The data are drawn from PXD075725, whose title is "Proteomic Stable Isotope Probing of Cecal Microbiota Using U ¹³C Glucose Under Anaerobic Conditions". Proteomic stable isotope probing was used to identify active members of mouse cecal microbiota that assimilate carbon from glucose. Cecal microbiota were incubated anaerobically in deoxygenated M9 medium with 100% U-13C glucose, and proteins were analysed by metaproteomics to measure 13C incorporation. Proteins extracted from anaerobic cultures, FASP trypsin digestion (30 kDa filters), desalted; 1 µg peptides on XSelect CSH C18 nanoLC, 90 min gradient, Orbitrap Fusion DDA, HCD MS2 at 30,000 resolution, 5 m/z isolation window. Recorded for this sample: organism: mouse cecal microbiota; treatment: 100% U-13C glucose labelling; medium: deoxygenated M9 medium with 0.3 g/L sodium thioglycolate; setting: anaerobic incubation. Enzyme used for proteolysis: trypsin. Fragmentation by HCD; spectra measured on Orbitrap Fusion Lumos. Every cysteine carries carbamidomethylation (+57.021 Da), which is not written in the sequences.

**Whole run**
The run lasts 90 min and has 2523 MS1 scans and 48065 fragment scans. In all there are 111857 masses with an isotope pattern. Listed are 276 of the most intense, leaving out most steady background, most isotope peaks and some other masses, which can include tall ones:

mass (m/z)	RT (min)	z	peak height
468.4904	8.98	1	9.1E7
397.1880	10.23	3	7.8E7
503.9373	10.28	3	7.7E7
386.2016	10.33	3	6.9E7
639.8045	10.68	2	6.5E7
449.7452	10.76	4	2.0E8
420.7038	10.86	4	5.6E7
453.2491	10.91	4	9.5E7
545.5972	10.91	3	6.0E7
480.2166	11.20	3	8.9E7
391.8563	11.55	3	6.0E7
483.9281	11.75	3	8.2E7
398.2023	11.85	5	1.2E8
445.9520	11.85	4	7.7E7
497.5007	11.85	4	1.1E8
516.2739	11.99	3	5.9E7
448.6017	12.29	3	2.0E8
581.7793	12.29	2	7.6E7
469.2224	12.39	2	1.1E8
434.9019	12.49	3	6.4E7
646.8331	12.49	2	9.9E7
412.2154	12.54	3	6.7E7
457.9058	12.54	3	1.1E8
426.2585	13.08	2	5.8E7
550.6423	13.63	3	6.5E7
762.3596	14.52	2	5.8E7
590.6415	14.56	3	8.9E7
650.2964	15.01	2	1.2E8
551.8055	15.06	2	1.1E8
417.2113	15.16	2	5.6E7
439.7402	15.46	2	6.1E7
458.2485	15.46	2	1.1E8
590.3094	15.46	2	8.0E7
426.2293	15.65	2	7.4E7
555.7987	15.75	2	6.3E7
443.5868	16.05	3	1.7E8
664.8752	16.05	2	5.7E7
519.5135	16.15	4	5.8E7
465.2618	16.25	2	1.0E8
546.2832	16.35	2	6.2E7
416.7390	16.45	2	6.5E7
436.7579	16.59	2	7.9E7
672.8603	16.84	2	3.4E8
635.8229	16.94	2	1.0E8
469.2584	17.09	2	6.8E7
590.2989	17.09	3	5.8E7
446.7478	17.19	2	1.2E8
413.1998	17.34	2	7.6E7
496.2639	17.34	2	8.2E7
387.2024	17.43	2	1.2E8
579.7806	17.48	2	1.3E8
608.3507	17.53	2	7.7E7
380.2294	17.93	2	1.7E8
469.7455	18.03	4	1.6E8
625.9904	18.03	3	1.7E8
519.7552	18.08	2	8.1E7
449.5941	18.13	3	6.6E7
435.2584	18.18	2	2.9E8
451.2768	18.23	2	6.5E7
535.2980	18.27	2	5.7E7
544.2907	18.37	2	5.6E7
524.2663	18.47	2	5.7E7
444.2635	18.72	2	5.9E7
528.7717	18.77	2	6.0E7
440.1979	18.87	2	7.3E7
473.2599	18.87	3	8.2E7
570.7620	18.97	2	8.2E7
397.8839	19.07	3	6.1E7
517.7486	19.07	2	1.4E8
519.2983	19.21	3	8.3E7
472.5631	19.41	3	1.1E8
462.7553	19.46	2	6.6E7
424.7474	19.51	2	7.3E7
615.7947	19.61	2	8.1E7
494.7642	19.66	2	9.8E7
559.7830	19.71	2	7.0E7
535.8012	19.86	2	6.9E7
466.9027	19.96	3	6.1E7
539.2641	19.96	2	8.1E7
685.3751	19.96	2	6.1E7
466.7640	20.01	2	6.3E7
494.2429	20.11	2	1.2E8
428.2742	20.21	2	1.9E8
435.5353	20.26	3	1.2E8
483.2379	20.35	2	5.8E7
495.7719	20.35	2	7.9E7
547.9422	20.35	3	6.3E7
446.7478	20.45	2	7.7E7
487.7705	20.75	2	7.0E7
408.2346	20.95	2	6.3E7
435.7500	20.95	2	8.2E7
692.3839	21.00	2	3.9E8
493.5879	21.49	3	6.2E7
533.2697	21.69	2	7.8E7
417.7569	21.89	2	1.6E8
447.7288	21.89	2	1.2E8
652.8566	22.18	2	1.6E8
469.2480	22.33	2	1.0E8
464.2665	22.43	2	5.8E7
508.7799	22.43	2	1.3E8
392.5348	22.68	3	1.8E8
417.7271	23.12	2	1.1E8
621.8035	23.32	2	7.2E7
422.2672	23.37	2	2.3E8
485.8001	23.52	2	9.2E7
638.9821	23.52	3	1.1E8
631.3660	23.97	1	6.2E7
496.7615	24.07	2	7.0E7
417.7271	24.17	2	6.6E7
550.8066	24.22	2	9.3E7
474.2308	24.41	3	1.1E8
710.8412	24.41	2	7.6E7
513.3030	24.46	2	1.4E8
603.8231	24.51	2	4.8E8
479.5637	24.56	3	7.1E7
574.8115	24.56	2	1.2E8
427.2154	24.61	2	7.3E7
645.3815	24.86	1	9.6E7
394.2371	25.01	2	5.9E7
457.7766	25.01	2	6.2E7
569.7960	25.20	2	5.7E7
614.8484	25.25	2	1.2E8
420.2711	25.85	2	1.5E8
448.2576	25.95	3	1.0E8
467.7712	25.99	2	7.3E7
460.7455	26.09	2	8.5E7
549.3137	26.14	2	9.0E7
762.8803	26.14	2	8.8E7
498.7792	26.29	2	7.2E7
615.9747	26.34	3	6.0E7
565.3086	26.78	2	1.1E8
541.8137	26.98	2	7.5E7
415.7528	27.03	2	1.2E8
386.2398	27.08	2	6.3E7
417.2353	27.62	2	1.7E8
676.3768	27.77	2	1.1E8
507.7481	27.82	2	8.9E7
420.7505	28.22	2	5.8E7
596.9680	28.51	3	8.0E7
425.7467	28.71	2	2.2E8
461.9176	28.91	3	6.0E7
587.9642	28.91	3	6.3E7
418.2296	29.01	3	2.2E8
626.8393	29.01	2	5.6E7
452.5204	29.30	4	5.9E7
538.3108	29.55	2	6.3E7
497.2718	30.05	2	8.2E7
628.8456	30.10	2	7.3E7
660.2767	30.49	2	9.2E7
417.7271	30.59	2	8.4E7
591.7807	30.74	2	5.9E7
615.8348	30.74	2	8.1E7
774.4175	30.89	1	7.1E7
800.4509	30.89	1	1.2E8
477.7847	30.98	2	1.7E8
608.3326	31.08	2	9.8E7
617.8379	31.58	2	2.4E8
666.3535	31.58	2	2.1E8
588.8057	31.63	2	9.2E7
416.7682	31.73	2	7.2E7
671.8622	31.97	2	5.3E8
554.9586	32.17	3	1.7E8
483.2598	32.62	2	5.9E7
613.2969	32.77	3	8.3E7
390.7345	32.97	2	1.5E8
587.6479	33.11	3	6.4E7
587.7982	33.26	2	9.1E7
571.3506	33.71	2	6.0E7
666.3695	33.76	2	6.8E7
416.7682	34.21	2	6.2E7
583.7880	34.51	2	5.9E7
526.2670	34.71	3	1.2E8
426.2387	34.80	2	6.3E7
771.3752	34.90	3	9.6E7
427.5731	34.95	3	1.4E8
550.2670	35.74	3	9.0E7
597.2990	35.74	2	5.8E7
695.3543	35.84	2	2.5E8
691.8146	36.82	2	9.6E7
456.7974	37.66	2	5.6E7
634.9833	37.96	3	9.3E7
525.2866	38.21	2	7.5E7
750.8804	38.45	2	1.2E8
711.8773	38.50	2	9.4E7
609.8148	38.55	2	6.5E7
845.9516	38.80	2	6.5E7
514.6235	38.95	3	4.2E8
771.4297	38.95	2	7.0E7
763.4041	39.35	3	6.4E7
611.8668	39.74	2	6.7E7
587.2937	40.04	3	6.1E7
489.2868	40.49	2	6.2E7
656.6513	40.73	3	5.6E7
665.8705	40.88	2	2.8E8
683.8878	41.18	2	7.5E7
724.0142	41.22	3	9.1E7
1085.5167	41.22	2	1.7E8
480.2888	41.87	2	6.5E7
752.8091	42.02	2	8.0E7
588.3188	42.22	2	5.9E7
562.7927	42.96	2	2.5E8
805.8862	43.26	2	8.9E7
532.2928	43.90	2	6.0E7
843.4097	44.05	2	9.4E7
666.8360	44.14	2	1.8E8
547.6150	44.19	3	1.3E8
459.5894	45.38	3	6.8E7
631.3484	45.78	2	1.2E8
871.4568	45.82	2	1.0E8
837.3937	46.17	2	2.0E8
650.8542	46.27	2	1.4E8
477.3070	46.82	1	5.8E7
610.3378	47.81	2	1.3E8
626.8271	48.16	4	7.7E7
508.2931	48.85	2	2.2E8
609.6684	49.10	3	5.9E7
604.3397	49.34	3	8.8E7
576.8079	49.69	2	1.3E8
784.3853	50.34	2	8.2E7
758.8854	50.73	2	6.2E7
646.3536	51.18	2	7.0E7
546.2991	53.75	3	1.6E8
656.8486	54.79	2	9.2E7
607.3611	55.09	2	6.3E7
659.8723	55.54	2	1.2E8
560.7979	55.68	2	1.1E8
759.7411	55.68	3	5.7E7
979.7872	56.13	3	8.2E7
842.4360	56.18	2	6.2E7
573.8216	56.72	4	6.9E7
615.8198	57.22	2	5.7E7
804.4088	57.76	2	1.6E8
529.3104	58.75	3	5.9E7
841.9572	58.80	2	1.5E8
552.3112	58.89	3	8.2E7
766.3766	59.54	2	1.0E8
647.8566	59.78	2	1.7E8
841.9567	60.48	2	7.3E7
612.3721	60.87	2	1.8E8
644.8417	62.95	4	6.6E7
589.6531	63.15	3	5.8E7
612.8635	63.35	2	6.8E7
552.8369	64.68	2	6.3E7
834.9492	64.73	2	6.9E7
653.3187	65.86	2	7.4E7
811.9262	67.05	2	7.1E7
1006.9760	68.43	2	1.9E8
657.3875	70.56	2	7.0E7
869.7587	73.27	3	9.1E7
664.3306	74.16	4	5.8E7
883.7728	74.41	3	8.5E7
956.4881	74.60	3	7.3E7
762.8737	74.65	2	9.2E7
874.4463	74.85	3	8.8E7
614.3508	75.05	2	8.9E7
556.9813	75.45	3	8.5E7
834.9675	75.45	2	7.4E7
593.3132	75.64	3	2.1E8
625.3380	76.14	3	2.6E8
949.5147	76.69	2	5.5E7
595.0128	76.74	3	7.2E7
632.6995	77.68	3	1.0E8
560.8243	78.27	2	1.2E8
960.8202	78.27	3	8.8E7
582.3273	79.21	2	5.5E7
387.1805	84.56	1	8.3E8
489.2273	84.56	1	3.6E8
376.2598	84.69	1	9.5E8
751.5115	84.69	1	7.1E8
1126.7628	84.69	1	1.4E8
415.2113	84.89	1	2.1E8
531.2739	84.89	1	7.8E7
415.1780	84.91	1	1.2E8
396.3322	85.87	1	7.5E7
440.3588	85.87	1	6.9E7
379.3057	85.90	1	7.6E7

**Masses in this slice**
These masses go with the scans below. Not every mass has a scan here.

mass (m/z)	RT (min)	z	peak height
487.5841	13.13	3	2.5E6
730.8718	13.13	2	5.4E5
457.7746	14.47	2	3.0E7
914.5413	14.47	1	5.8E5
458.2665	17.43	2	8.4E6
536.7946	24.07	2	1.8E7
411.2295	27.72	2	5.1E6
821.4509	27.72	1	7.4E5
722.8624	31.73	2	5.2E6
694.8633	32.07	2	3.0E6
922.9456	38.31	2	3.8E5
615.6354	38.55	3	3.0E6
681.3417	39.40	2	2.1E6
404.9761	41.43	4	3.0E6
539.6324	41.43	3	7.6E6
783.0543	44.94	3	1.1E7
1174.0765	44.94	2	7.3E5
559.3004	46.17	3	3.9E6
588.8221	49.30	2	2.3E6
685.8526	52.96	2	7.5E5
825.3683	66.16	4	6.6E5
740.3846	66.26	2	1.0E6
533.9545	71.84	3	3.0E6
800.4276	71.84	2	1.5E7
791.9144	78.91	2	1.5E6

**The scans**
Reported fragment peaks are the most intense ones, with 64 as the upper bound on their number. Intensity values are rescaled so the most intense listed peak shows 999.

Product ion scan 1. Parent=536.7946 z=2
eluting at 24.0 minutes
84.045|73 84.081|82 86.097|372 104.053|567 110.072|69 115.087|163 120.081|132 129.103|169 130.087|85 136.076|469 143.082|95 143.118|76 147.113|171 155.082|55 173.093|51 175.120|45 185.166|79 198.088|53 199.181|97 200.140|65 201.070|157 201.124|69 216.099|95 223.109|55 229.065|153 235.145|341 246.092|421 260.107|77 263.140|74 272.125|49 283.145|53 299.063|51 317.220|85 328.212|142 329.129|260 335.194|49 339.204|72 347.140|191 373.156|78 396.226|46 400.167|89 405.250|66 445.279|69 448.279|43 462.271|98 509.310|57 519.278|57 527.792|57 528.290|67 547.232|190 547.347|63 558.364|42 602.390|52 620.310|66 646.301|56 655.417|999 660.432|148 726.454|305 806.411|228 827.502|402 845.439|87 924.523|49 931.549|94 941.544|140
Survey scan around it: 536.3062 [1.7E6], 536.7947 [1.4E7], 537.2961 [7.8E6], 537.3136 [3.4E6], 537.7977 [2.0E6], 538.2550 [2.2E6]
Plausible peptides:
1) MNTAPLQGIK [0.99]
Assigned peaks: 655.417: y(6), 104.053: M immonium, 246.092: b(2), 827.502: y(8), 86.097: L/I immonium, 726.454: y(7), 329.129: b(3)-18, 347.140: b(3), 147.113: y(1), 129.103: y(1)-18, 229.065: b(2)-17, 328.212: y(6)^2+, 941.544: y(9), 462.271: y(9)-18^2+, 216.099: int. NT, 400.167: b(4)-18, 130.087: y(1)-17, 317.220: y(3), 84.081: K-17 immonium, 84.045: Q-17 immonium, 339.204: int. PLQ, 445.279: y(4), 528.290: p-18^2+ isotope, 405.250: y(8)-18^2+, 527.792: p-18^2+, 509.310: int. PLQGI, 155.082: int. TA-18, 198.088: int. NT-18, 173.093: int. TA, 924.523: y(9)-17, 396.226: int. PLQG, 558.364: y(5)

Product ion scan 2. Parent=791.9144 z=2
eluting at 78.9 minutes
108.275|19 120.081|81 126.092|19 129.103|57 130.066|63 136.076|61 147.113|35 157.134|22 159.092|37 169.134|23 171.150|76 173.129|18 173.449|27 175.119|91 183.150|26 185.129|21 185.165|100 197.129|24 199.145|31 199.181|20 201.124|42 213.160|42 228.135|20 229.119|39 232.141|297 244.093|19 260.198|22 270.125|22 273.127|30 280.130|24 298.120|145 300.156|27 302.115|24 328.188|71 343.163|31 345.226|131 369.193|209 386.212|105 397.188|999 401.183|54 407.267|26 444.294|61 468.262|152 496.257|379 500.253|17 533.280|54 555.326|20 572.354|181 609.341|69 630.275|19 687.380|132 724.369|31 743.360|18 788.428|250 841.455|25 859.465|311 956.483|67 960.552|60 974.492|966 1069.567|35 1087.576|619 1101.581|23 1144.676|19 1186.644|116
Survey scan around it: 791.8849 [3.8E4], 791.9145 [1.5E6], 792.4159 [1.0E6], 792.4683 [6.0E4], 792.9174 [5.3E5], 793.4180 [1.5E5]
Plausible peptides:
1) (-17.03)-QWVVIDATDQVLGR [0.99]
Assigned peaks: 397.188: b(3), 974.492: y(9), 1087.576: y(10), 496.257: b(4), 859.465: y(8), 232.141: y(2), 788.428: y(7), 369.193: a(3), 572.354: y(5), 468.262: a(4), 298.120: b(2), 687.380: y(6), 345.226: y(3), 1186.644: y(11), 185.165: int. VI-28, 175.119: y(1), 171.150: int. VV-28, 328.188: int. VID, 609.341: b(5), 956.483: y(9)-18, 444.294: y(4), 213.160: int. VI, 201.124: int. ID-28, 229.119: int. ID, 159.092: W immonium, 1069.567: y(10)-18, 199.145: int. VV, 343.163: int. DQV, 724.369: b(6), 300.156: int. IDA, 841.455: y(8)-18, 270.125: a(2), 555.326: y(5)-17, 228.135: int. QV, 244.093: int. DQ

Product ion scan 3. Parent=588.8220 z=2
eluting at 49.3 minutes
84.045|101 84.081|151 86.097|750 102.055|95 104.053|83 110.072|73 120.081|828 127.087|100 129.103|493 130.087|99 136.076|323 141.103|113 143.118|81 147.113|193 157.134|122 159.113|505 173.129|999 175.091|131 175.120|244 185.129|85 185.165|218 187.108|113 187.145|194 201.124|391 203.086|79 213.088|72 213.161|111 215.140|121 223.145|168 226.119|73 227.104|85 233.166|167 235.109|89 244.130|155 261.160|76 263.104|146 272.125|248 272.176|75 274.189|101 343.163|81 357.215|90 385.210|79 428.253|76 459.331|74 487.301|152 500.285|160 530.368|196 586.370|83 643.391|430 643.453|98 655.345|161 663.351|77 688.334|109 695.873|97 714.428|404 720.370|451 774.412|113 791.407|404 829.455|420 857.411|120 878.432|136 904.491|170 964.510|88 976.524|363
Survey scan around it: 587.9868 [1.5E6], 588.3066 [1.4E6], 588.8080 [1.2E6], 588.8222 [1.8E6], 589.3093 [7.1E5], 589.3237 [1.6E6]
Plausible peptides:
1) SLFDAGVNVVR [0.99]
Assigned peaks: 173.129: a(2), 120.081: F immonium, 86.097: L/I immonium, 643.391: y(6), 829.455: y(8), 714.428: y(7), 201.124: b(2), 976.524: y(9), 175.120: y(1), 233.166: int. LF-28, 487.301: y(4), 263.104: int. FD, 274.189: y(2), 235.109: int. FD-28, 586.370: y(5), 343.163: int. DAGV, 261.160: int. LF

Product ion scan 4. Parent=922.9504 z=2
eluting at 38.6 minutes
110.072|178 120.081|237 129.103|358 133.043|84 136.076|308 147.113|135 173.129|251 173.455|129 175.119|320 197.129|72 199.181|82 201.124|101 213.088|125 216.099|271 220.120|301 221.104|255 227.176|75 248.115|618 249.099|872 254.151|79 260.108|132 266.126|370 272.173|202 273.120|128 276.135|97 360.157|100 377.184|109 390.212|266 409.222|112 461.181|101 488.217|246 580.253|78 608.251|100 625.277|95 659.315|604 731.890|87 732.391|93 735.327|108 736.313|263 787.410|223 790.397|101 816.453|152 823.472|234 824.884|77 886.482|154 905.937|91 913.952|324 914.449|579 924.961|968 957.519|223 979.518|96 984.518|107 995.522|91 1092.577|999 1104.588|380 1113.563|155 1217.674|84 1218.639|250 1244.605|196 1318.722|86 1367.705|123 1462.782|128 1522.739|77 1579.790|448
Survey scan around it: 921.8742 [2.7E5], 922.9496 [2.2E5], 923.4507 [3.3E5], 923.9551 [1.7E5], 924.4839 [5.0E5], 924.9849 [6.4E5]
Plausible peptides:
1) QHPDFQPGDTITVAYR [0.99]
Assigned peaks: 1092.577: y(10), 249.099: b(2)-17, 248.115: b(2)-18, 914.449: p-17^2+, 1579.790: y(14), 266.126: b(2), 913.952: p-18^2+, 175.119: y(1), 136.076: Y immonium, 736.313: b(6)-17, 173.129: int. TV-28, 488.217: int. PDFQ, 120.081: F immonium, 823.472: y(7), 110.072: H immonium, 213.088: int. PD, 1367.705: y(12), 409.222: y(3), 735.327: b(6)-18, 201.124: int. TV, 790.397: y(14)^2+, 461.181: b(4)-17, 360.157: int. PDF, 608.251: b(5)-17, 276.135: int. FQ, 625.277: b(5), 995.522: y(9)

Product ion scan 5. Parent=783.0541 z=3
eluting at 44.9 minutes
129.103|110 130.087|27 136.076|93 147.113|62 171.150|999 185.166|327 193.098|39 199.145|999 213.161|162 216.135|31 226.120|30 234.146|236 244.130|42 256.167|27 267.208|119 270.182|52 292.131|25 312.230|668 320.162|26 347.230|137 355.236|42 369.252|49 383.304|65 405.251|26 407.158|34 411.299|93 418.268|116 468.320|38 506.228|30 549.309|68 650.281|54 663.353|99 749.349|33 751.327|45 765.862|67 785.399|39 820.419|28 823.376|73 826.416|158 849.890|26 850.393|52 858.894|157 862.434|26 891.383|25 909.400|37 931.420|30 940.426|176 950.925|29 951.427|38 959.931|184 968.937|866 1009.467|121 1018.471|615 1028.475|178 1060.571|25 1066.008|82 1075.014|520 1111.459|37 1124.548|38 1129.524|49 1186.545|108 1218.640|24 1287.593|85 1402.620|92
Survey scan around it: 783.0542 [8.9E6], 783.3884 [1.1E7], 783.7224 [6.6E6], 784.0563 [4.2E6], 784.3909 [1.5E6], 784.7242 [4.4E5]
Plausible peptides:
1) VVIVGYADKDTGTSDYNMALSK [0.99]
Assigned peaks: 171.150: a(2), 199.145: b(2), 968.937: y(18)^2+, 312.230: b(3), 1018.471: y(19)^2+, 1075.014: y(20)^2+, 185.166: int. VI-28, 234.146: y(2), 959.931: y(18)-18^2+, 1028.475: y(9), 940.426: y(17)^2+, 213.161: int. VI, 826.416: y(7), 858.894: y(16)^2+, 347.230: y(3), 1009.467: y(19)-18^2+, 418.268: y(4), 129.103: y(1)-18, 1186.545: y(11), 663.353: y(6), 411.299: b(4), 136.076: Y immonium, 1402.620: y(13), 1287.593: y(12), 1066.008: y(20)-18^2+, 823.376: y(15)^2+, 549.309: y(5), 765.862: y(14)^2+, 383.304: a(4), 147.113: y(1), 850.393: y(16)-18^2+ isotope, 270.182: int. IVG, 369.252: int. VIVG, 1129.524: y(10), 244.130: int. DK, 468.320: b(5), 1124.548: y(21)^2+, 407.158: int. GYAD, 216.135: y(2)-18, 506.228: y(9)-17^2+, 931.420: y(17)-18^2+, 130.087: y(1)-17, 849.890: y(16)-18^2+, 320.162: int. VGY, 1060.571: b(10), 292.131: int. GYA, 1218.640: b(12)

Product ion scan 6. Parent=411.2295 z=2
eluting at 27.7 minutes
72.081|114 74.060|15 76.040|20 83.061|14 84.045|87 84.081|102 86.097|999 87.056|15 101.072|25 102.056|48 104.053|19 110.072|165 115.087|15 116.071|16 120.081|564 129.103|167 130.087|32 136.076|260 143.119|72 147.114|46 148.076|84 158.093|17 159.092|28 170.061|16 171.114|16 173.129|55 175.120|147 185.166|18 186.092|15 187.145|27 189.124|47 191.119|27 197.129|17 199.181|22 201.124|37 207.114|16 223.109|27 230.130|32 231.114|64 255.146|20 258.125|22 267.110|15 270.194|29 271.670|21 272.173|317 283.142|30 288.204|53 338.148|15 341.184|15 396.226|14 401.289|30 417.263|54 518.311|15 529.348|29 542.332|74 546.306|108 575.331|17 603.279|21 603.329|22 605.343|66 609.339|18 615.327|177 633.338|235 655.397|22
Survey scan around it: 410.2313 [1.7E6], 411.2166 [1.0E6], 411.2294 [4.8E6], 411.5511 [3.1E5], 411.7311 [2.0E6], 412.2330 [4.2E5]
Plausible peptides:
1) RIFESLG [0.90]
Assigned peaks: 86.097: L/I immonium, 120.081: F immonium, 633.338: b(5), 615.327: b(5)-18, 546.306: b(4), 84.045: E-18 immonium, 605.343: a(5), 173.129: int. SL-28, 417.263: b(3), 102.056: E immonium, 189.124: y(2), 201.124: int. SL, 270.194: b(2), 76.040: y(1), 171.114: y(2)-18, 518.311: a(4)

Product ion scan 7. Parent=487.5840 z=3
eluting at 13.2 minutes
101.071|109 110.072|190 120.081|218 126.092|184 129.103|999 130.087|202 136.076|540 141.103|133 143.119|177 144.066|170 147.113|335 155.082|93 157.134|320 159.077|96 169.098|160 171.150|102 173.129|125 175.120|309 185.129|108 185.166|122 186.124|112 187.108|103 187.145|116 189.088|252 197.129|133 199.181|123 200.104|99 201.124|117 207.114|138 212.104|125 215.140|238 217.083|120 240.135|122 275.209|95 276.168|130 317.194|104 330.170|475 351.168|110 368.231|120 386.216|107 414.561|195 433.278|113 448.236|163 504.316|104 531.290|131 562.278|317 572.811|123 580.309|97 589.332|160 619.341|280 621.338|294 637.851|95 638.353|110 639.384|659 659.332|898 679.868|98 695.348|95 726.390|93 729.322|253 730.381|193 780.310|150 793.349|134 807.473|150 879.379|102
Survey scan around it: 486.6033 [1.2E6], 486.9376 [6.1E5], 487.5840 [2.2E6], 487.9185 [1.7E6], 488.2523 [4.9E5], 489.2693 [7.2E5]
Plausible peptides:
1) AYDHELIDASAKK [0.99]
Assigned peaks: 129.103: y(1)-18, 136.076: Y immonium, 147.113: y(1), 619.341: y(6), 729.322: b(6), 130.087: y(1)-17, 110.072: H immonium, 207.114: a(2), 433.278: y(4), 504.316: y(5), 275.209: y(2)

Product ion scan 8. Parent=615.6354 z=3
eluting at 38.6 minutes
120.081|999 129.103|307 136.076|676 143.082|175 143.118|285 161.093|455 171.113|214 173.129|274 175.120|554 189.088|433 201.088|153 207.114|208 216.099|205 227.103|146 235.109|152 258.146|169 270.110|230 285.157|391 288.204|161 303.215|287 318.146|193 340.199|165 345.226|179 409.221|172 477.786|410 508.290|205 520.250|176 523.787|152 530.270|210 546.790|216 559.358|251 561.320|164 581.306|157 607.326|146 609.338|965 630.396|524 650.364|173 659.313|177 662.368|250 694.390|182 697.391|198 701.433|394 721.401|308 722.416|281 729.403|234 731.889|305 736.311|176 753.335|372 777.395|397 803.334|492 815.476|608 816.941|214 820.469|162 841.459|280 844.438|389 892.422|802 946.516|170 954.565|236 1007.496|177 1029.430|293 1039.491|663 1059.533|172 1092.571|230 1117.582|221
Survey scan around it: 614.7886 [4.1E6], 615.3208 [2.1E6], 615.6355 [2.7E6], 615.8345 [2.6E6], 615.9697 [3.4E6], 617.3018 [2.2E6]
The same neutral mass as scan 4, at another charge and at about the same time. Shared peaks include that scan's y(1), y(3) and y(10).
Plausible peptides:
1) QHPDFQPGDTITVAYR [0.90]
Assigned peaks: 120.081: F immonium, 609.338: y(5), 136.076: Y immonium, 175.120: y(1), 753.335: b(6), 722.416: y(6), 270.110: int. PGD, 1092.571: y(10), 546.790: y(10)^2+, 508.290: y(4), 736.311: b(6)-17, 409.221: y(3)

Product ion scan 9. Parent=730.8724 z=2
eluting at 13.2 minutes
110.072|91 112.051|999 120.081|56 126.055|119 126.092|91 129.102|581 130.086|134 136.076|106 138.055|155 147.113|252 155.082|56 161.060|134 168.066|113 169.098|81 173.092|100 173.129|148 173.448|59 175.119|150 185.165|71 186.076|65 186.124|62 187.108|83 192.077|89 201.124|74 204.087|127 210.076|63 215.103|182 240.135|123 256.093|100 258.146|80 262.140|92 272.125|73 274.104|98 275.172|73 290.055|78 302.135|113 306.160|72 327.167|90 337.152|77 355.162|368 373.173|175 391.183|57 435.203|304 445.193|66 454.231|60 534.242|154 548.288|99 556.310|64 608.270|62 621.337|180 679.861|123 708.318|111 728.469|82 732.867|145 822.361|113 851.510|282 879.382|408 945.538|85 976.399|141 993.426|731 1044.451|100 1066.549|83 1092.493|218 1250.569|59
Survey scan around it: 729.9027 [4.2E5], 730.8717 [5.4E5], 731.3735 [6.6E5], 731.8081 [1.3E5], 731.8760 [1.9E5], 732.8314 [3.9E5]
Plausible peptides:
1) AYDHELIDASAKK [0.60]
2) none of these [0.40]
Assigned peaks: 129.102: y(1)-18, 147.113: y(1), 130.086: y(1)-17, 136.076: Y immonium, 110.072: H immonium, 556.310: y(10)^2+

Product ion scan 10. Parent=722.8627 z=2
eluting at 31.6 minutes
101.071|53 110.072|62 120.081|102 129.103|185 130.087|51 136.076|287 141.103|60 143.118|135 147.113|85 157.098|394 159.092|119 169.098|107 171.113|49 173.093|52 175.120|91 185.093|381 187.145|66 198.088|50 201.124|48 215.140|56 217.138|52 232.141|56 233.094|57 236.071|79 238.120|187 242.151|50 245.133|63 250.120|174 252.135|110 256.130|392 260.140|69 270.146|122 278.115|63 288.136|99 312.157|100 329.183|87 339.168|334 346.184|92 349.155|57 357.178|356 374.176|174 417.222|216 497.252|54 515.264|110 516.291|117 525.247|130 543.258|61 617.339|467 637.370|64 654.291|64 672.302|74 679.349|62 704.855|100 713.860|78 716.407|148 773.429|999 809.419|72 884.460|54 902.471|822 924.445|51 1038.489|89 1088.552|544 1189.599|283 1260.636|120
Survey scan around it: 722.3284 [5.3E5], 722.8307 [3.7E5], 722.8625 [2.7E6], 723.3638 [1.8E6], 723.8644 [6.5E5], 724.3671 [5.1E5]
Plausible peptides:
1) SPATWEGVTVANGR [0.99]
Assigned peaks: 773.429: y(8), 902.471: y(9), 1088.552: y(10), 617.339: y(6), 157.098: a(2), 256.130: b(3), 185.093: b(2), 357.178: b(4), 339.168: b(4)-18, 1189.599: y(11), 417.222: y(4), 238.120: b(3)-18, 716.407: y(7), 143.118: int. VA-28, 525.247: b(5)-18, 270.146: int. PAT, 1260.636: y(12), 159.092: W immonium, 516.291: y(5), 515.264: a(5), 252.135: int. PAT-18, 169.098: int. PA, 288.136: int. TW, 346.184: y(3), 175.120: y(1), 329.183: a(4), 713.860: p-18^2+, 672.302: b(6), 260.140: int. TW-28, 654.291: b(6)-18, 679.349: y(13)^2+, 543.258: b(5), 141.103: int. PA-28, 232.141: y(2), 884.460: y(9)-18, 173.093: int. AT, 171.113: int. VA, 201.124: int. VT

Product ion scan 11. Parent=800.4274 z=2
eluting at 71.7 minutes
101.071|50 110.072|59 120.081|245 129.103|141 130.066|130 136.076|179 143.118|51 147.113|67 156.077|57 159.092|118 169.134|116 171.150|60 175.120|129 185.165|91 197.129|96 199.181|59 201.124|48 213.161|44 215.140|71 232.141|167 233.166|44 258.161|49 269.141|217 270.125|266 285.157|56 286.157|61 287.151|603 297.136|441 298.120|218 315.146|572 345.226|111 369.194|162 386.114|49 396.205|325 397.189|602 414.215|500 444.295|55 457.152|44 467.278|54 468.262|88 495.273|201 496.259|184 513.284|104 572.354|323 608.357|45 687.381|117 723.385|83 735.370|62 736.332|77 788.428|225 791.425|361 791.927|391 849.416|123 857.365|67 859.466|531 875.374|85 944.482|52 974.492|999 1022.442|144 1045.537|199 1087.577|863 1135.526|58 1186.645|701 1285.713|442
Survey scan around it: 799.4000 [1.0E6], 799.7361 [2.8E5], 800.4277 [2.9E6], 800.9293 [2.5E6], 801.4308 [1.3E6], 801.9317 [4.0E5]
Relative to scan 2, this peptide measures about 17.03 Da heavier. Recurring here: scan 2's y(4), y(5), y(6), y(7), y(8), y(9), y(10) and y(11). Shifted by that mass: that scan's b(2) to 315.146, b(3) to 414.215, b(4) to 513.284.
Plausible peptides:
1) QWVVIDATDQVLGR [0.99]
Assigned peaks: 974.492: y(9), 1087.577: y(10), 1186.645: y(11), 287.151: a(2), 397.189: b(3)-17, 315.146: b(2), 859.466: y(8), 414.215: b(3), 1285.713: y(12), 297.136: b(2)-18, 791.927: p-18^2+ isotope, 791.425: p-18^2+, 396.205: b(3)-18, 572.354: y(5), 788.428: y(7), 298.120: b(2)-17, 495.273: b(4)-18, 496.259: b(4)-17, 232.141: y(2), 175.120: y(1), 159.092: W immonium, 687.381: y(6), 345.226: y(3), 513.284: b(4), 185.165: int. VI-28, 723.385: b(6)-18, 286.157: int. WV, 444.295: y(4), 101.071: a(1), 258.161: int. WV-28, 608.357: b(5)-18, 213.161: int. VI

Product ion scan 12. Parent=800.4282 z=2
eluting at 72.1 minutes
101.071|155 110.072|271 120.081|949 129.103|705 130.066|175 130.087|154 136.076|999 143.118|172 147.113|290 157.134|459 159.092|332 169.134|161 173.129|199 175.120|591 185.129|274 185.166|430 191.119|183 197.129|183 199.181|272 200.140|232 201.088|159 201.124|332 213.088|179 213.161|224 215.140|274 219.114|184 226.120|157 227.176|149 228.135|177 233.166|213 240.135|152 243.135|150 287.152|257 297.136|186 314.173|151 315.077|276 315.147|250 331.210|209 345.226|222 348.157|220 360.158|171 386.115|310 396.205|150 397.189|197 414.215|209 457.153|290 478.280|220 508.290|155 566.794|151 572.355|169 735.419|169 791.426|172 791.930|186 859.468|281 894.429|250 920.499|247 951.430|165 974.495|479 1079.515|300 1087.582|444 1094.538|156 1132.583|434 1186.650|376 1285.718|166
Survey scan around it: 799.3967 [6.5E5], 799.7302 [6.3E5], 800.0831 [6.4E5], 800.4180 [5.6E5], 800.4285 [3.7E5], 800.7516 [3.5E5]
The same precursor as scan 11 and at about the same time. Recurring here: that scan's y(1), y(3), y(5), y(8), y(9), y(10), y(11) and y(12).
Plausible peptides:
1) QWVVIDATDQVLGR [0.99]
Assigned peaks: 175.120: y(1), 974.495: y(9), 1087.582: y(10), 1186.650: y(11), 159.092: W immonium, 859.468: y(8), 287.152: a(2), 315.147: b(2), 345.226: y(3), 414.215: b(3), 397.189: b(3)-17, 297.136: b(2)-18, 791.930: p-18^2+ isotope, 791.426: p-18^2+, 572.355: y(5), 1285.718: y(12), 101.071: a(1), 396.205: b(3)-18
Likely interfering peptide: ALEQLNAVIAENPDNANLYGLR (3+, m/z 800.08): 185.129: b(2), 314.173: b(3), 508.290: y(4), 735.419: y(6), 920.499: y(8), 1132.583: y(10)

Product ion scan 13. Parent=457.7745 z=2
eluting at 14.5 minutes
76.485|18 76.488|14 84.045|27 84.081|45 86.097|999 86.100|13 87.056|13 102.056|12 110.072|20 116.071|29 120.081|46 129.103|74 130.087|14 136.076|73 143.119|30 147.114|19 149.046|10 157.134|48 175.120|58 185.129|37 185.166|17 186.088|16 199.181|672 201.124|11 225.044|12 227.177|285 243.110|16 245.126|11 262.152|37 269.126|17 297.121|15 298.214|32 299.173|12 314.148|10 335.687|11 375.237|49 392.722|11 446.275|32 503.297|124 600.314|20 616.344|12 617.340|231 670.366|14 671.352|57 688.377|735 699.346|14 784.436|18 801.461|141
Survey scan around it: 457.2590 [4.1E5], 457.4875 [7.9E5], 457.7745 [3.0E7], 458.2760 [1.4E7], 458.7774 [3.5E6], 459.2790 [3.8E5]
Plausible peptides:
1) ILANGAISR [0.99]
Assigned peaks: 86.097: L/I immonium, 688.377: y(7), 199.181: a(2), 227.177: b(2), 617.340: y(6), 801.461: y(8), 503.297: y(5), 175.120: y(1), 671.352: y(7)-17, 375.237: y(3), 157.134: int. LA-28, 185.129: int. LA, 262.152: y(2), 298.214: b(3), 446.275: y(4), 600.314: y(6)-17, 784.436: y(8)-17, 243.110: int. ANG, 186.088: int. AN, 670.366: y(7)-18, 87.056: N immonium, 299.173: int. LAN, 245.126: y(2)-17, 392.722: y(8)-17^2+, 201.124: int. IS, 335.687: y(7)-18^2+, 314.148: int. ANGA

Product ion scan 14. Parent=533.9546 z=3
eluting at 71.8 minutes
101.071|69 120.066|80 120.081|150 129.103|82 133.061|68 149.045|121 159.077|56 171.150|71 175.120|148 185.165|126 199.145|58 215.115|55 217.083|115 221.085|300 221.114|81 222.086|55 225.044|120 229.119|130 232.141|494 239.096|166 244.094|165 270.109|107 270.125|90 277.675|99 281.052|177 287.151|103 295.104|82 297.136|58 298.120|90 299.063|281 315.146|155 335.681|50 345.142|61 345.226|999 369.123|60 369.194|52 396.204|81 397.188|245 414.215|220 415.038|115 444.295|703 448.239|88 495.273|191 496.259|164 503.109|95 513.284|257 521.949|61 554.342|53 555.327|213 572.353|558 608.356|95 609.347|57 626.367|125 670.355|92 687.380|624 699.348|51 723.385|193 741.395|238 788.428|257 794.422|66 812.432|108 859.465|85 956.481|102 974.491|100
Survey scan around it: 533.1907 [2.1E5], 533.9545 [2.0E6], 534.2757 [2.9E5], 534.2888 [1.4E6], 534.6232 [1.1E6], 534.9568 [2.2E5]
Same neutral mass as scan 12, at another charge and at about the same time. Recurring here: that scan's b(2), b(3), y(1), y(3), y(5), y(8) and y(9).
Plausible peptides:
1) QWVVIDATDQVLGR [0.99]
Assigned peaks: 345.226: y(3), 444.295: y(4), 687.380: y(6), 572.353: y(5), 232.141: y(2), 513.284: b(4), 788.428: y(7), 397.188: b(3)-17, 741.395: b(6), 414.215: b(3), 555.327: y(5)-17, 723.385: b(6)-18, 495.273: b(4)-18, 244.094: int. DQ, 496.259: b(4)-17, 315.146: b(2), 175.120: y(1), 229.119: int. ID, 626.367: b(5), 217.083: int. TD, 812.432: b(7), 287.151: a(2), 956.481: y(9)-18, 974.491: y(9), 608.356: b(5)-18, 670.355: y(6)-17, 298.120: b(2)-17, 859.465: y(8), 396.204: b(3)-18, 171.150: int. VV-28, 101.071: a(1), 794.422: b(7)-18, 345.142: int. TDQ, 199.145: int. VV, 297.136: b(2)-18, 609.347: b(5)-17, 215.115: y(2)-17, 335.681: y(6)-17^2+

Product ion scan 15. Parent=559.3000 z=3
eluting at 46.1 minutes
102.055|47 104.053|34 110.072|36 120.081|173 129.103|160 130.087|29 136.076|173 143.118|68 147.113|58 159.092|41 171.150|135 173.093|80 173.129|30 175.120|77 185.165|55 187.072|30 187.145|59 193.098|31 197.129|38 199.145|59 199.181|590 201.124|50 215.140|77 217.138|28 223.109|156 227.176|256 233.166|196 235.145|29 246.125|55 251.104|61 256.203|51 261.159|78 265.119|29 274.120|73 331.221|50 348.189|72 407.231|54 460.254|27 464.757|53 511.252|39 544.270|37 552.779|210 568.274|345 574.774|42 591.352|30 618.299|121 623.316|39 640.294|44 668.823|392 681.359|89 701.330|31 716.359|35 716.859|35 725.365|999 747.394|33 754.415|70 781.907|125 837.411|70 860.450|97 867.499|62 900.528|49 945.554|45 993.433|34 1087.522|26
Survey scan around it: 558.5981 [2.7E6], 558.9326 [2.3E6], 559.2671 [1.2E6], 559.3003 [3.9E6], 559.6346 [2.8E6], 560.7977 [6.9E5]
Plausible peptides:
1) LILTMPETMSVERR [0.99]
Assigned peaks: 725.365: y(12)^2+, 199.181: a(2), 668.823: y(11)^2+, 227.176: b(2), 552.779: y(9)^2+, 781.907: y(13)^2+, 618.299: y(10)^2+, 860.450: y(7)-18, 215.140: int. LT, 175.120: y(1), 187.145: int. LT-28, 331.221: y(2), 102.055: E immonium, 197.129: int. LT-18, 544.270: y(9)-17^2+, 716.859: y(12)-17^2+, 716.359: y(12)-18^2+, 104.053: M immonium, 1087.522: y(9)-17

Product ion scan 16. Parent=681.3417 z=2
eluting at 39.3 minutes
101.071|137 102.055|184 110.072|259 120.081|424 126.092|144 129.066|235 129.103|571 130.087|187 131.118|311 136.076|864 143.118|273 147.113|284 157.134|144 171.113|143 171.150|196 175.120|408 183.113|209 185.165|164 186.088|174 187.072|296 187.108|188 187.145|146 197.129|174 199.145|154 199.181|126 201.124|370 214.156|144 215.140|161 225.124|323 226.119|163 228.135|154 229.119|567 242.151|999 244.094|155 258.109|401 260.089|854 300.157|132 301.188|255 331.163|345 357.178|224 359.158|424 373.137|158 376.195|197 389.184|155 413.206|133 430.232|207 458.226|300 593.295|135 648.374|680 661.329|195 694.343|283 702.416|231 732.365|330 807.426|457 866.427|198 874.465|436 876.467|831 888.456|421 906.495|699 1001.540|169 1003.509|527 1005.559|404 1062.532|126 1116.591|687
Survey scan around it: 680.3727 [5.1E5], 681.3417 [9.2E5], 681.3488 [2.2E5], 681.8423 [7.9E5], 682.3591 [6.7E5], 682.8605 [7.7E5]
Plausible peptides:
1) LDAGEPMPQYLK [0.99]
Assigned peaks: 136.076: Y immonium, 876.467: y(7), 648.374: y(5), 129.103: y(1)-18, 229.119: b(2), 258.109: int. AGE, 201.124: a(2), 147.113: y(1), 357.178: b(4), 130.087: y(1)-17, 102.055: E immonium, 373.137: int. DAGE, 244.094: int. DAG, 389.184: int. PQY, 101.071: Q immonium, 300.157: b(3), 1062.532: y(9)

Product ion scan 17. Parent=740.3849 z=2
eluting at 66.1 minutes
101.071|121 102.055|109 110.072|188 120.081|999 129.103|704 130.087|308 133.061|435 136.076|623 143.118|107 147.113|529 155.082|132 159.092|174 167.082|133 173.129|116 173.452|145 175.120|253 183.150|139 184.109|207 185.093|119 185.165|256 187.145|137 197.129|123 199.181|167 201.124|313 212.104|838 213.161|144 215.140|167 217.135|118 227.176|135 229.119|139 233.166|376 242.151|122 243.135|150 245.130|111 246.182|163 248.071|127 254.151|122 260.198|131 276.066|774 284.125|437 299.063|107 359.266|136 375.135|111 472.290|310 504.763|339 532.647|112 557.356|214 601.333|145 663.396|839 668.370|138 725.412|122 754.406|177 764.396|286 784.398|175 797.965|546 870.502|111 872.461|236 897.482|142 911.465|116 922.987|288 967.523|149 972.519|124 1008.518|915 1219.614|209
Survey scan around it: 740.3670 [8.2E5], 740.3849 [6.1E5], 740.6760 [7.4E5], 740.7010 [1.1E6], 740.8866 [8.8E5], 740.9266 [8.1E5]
Plausible peptides:
1) FLPNPFYEPSLR [0.99]
Assigned peaks: 120.081: F immonium, 1008.518: y(8), 136.076: Y immonium, 233.166: a(2), 504.763: y(8)^2+, 472.290: y(4), 764.396: y(6), 175.120: y(1), 1219.614: y(10), 601.333: y(5), 911.465: y(7), 102.055: E immonium

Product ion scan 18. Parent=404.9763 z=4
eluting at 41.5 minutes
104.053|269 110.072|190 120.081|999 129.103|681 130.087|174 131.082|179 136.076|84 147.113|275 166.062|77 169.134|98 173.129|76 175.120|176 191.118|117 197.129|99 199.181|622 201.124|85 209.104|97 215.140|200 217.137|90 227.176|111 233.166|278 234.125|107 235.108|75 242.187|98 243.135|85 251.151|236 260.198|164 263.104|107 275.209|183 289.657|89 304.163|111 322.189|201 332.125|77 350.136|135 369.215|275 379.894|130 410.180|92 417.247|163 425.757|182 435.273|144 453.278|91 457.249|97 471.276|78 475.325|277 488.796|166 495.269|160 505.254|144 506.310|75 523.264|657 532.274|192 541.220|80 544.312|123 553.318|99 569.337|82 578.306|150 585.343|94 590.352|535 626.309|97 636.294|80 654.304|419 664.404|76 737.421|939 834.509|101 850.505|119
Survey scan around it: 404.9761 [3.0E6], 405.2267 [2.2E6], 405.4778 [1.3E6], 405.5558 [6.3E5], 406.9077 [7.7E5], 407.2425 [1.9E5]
Plausible peptides:
1) IHGTGGMLIFDSLKK [0.99]
Assigned peaks: 120.081: F immonium, 737.421: y(6), 129.103: y(1)-18, 523.264: b(6), 199.181: int. LI-28, 590.352: y(5), 654.304: b(7), 475.325: y(4), 369.215: y(6)^2+, 147.113: y(1), 104.053: M immonium, 251.151: b(2), 110.072: H immonium, 275.209: y(2), 425.757: y(7)^2+, 130.087: y(1)-17, 417.247: y(7)-17^2+, 495.269: a(6), 505.254: b(6)-18, 350.136: int. FDS, 850.505: y(7), 227.176: int. LI, 263.104: int. FD, 242.187: int. LK, 626.309: a(7), 201.124: int. SL, 636.294: b(7)-18, 332.125: int. FDS-18, 173.129: int. SL-28, 235.108: int. FD-28

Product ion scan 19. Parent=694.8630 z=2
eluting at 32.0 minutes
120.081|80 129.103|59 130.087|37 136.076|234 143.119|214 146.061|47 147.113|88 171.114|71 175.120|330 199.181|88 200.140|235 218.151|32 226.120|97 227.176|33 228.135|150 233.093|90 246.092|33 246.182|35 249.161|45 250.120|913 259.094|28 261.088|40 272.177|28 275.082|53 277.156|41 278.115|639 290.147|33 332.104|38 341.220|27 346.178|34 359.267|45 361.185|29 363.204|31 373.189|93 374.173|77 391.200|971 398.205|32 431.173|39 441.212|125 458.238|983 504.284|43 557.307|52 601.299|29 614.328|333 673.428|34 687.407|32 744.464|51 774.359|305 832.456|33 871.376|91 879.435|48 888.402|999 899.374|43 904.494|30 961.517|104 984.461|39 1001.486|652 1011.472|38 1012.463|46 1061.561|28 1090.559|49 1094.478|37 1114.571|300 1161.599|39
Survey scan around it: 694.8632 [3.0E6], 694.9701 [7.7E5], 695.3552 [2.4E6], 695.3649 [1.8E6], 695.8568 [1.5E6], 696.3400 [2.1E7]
Plausible peptides:
1) MNTNLQEGVALAK [0.65]
2) NLANGMNSDILVK [0.10]
3) none of these [0.25]
Assigned peaks, taking the likeliest candidate: 200.140: y(2)-18, 147.113: y(1), 129.103: y(1)-18, 130.087: y(1)-17, 246.092: b(2), 687.407: y(7), 218.151: y(2)

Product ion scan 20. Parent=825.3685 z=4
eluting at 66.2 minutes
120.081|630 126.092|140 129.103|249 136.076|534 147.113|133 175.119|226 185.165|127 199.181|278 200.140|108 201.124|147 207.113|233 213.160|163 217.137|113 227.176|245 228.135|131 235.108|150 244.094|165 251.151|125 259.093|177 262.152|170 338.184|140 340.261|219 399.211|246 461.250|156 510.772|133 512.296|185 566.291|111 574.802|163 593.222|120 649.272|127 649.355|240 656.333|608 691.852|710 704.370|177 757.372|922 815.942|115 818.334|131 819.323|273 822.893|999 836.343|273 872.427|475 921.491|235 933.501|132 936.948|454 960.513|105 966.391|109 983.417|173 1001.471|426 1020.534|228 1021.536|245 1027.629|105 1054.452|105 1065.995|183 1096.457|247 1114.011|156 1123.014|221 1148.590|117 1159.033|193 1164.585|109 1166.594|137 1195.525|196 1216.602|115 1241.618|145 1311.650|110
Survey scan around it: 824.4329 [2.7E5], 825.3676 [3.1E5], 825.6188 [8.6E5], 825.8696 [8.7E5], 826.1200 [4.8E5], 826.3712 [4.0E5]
Plausible peptides:
1) YADNEGSVFANEEEVMMAYQSGQVHLHSR [0.99]
Assigned peaks: 822.893: y(14)^2+, 757.372: y(13)^2+, 691.852: y(12)^2+, 120.081: F immonium, 656.333: y(11)^2+, 136.076: Y immonium, 872.427: y(15)^2+, 936.948: y(16)^2+, 1001.471: y(17)^2+, 819.323: b(8)-17, 836.343: b(8), 399.211: y(3), 1021.536: y(9) isotope, 649.355: y(5), 207.113: a(2), 1020.534: y(9), 175.119: y(1), 1123.014: y(19)^2+, 512.296: y(4), 1065.995: y(18)^2+, 259.093: int. EE, 983.417: b(9), 262.152: y(2), 244.094: int. NE, 574.802: y(10)^2+, 1114.011: y(19)-18^2+, 235.108: b(2), 338.184: int. LHS, 510.772: y(9)^2+, 933.501: y(8), 228.135: int. QV, 818.334: b(8)-18, 251.151: int. HL, 593.222: b(5), 1148.590: y(10), 566.291: y(10)-17^2+, 1311.650: y(11), 966.391: b(9)-17, 200.140: int. QV-28, 1054.452: b(10)

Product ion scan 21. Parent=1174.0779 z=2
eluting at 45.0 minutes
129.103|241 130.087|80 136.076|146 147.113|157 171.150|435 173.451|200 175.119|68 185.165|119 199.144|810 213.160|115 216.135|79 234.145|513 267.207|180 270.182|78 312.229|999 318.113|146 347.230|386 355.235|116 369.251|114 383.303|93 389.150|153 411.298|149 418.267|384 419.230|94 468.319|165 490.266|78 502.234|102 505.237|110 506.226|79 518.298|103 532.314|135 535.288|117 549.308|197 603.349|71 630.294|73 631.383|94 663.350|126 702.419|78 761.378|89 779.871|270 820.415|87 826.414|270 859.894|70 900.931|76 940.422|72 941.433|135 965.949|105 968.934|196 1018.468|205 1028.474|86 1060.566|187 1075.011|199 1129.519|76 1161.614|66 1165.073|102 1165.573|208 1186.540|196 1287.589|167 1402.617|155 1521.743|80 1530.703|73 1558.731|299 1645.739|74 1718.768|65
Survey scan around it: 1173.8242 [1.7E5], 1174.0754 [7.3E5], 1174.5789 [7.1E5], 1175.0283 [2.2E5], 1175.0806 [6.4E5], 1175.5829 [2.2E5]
Same neutral mass as scan 5, in a different charge state and at about the same time. The peaks in common include scan 5's y(10), y(11), y(12), y(13), y(17)^2+, y(18)^2+, y(19)^2+ and y(20)^2+.
Plausible peptides:
1) VVIVGYADKDTGTSDYNMALSK [0.99]
Assigned peaks: 312.229: b(3), 199.144: b(2), 234.145: y(2), 171.150: a(2), 347.230: y(3), 418.267: y(4), 826.414: y(7), 129.103: y(1)-18, 1165.573: p-17^2+, 1018.468: y(19)^2+, 1075.011: y(20)^2+, 549.308: y(5), 1186.540: y(11), 968.934: y(18)^2+, 1060.566: b(10), 1287.589: y(12), 468.319: b(5), 147.113: y(1), 1402.617: y(13), 411.298: b(4), 136.076: Y immonium, 941.433: y(8), 663.350: y(6), 185.165: int. VI-28, 213.160: int. VI, 369.251: int. VIVG, 1165.073: p-18^2+, 631.383: b(6), 383.303: a(4), 761.378: b(15)^2+, 1028.474: y(9), 130.087: y(1)-17, 1521.743: b(15), 216.135: y(2)-18, 702.419: b(7), 270.182: int. IVG, 1129.519: y(10), 1645.739: y(15), 1530.703: y(14), 940.422: y(17)^2+, 1161.614: b(11)

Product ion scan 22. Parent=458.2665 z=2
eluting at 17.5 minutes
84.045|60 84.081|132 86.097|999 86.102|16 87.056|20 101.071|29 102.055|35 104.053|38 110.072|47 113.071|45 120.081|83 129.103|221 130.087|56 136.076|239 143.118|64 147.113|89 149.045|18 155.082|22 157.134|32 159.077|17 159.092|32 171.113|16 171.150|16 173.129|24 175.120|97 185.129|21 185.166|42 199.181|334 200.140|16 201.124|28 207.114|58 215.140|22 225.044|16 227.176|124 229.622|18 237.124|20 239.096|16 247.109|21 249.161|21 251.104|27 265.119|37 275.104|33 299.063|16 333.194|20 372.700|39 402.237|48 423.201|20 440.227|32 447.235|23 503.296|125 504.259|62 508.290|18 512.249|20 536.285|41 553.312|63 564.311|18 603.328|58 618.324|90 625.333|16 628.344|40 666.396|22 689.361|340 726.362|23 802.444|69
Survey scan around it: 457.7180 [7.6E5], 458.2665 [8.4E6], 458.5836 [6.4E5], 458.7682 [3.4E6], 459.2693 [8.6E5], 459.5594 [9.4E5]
Against scan 13, the neutral mass is about 0.98 Da heavier. Shared peaks include that scan's b(2), y(1) and y(5). Shifted by that mass: that scan's y(6) to 618.324, y(7) to 689.361, y(8) to 802.444.
Plausible peptides:
1) ILAN(+0.98)GAISR [0.98]
Assigned peaks: 86.097: L/I immonium, 689.361: y(7), 199.181: a(2), 503.296: y(5), 227.176: b(2), 175.120: y(1), 618.324: y(6), 802.444: y(8), 157.134: int. LA-28, 201.124: int. IS, 173.129: int. IS-28, 185.129: int. LA

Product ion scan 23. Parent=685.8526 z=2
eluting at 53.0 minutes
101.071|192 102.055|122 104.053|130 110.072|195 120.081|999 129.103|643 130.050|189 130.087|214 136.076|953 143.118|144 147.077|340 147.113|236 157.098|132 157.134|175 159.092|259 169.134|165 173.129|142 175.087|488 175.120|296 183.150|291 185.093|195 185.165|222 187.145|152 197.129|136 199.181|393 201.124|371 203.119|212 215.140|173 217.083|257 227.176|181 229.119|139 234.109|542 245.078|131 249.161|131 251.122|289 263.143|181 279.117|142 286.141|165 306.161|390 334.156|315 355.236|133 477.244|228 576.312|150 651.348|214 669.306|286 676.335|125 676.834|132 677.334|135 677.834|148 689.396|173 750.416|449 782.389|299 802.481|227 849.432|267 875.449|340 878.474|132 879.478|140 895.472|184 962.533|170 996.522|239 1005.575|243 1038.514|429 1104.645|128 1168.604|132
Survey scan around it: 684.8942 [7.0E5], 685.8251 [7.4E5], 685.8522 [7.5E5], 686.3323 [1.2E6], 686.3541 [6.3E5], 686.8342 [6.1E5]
Plausible peptides:
1) TTTATLIYEMAR [0.99]
Assigned peaks: 136.076: Y immonium, 782.389: y(6), 175.120: y(1), 669.306: y(5), 996.522: y(8), 185.093: b(2)-18, 895.472: y(7), 286.141: b(3)-18, 1168.604: y(10), 104.053: M immonium, 102.055: E immonium

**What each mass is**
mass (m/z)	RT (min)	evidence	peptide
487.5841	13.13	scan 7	AYDHELIDASAKK
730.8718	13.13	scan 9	AYDHELIDASAKK (uncertain)
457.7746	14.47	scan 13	ILANGAISR
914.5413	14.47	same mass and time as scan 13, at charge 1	ILANGAISR
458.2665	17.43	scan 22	ILAN(+0.98)GAISR
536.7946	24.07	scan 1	MNTAPLQGIK
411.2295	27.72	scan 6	RIFESLG
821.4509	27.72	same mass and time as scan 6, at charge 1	RIFESLG
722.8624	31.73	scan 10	SPATWEGVTVANGR
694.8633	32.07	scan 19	MNTNLQEGVALAK (uncertain)
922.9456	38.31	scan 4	QHPDFQPGDTITVAYR
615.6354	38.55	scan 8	QHPDFQPGDTITVAYR
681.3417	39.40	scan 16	LDAGEPMPQYLK
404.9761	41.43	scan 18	IHGTGGMLIFDSLKK
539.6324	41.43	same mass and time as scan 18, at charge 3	IHGTGGMLIFDSLKK
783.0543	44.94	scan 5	VVIVGYADKDTGTSDYNMALSK
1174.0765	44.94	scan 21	VVIVGYADKDTGTSDYNMALSK
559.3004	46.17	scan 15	LILTMPETMSVERR
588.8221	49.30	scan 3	SLFDAGVNVVR
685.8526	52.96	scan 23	TTTATLIYEMAR
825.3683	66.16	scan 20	YADNEGSVFANEEEVMMAYQSGQVHLHSR
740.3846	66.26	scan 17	FLPNPFYEPSLR
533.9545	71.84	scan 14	QWVVIDATDQVLGR
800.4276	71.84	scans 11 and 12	QWVVIDATDQVLGR
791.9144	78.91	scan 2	(-17.03)-QWVVIDATDQVLGR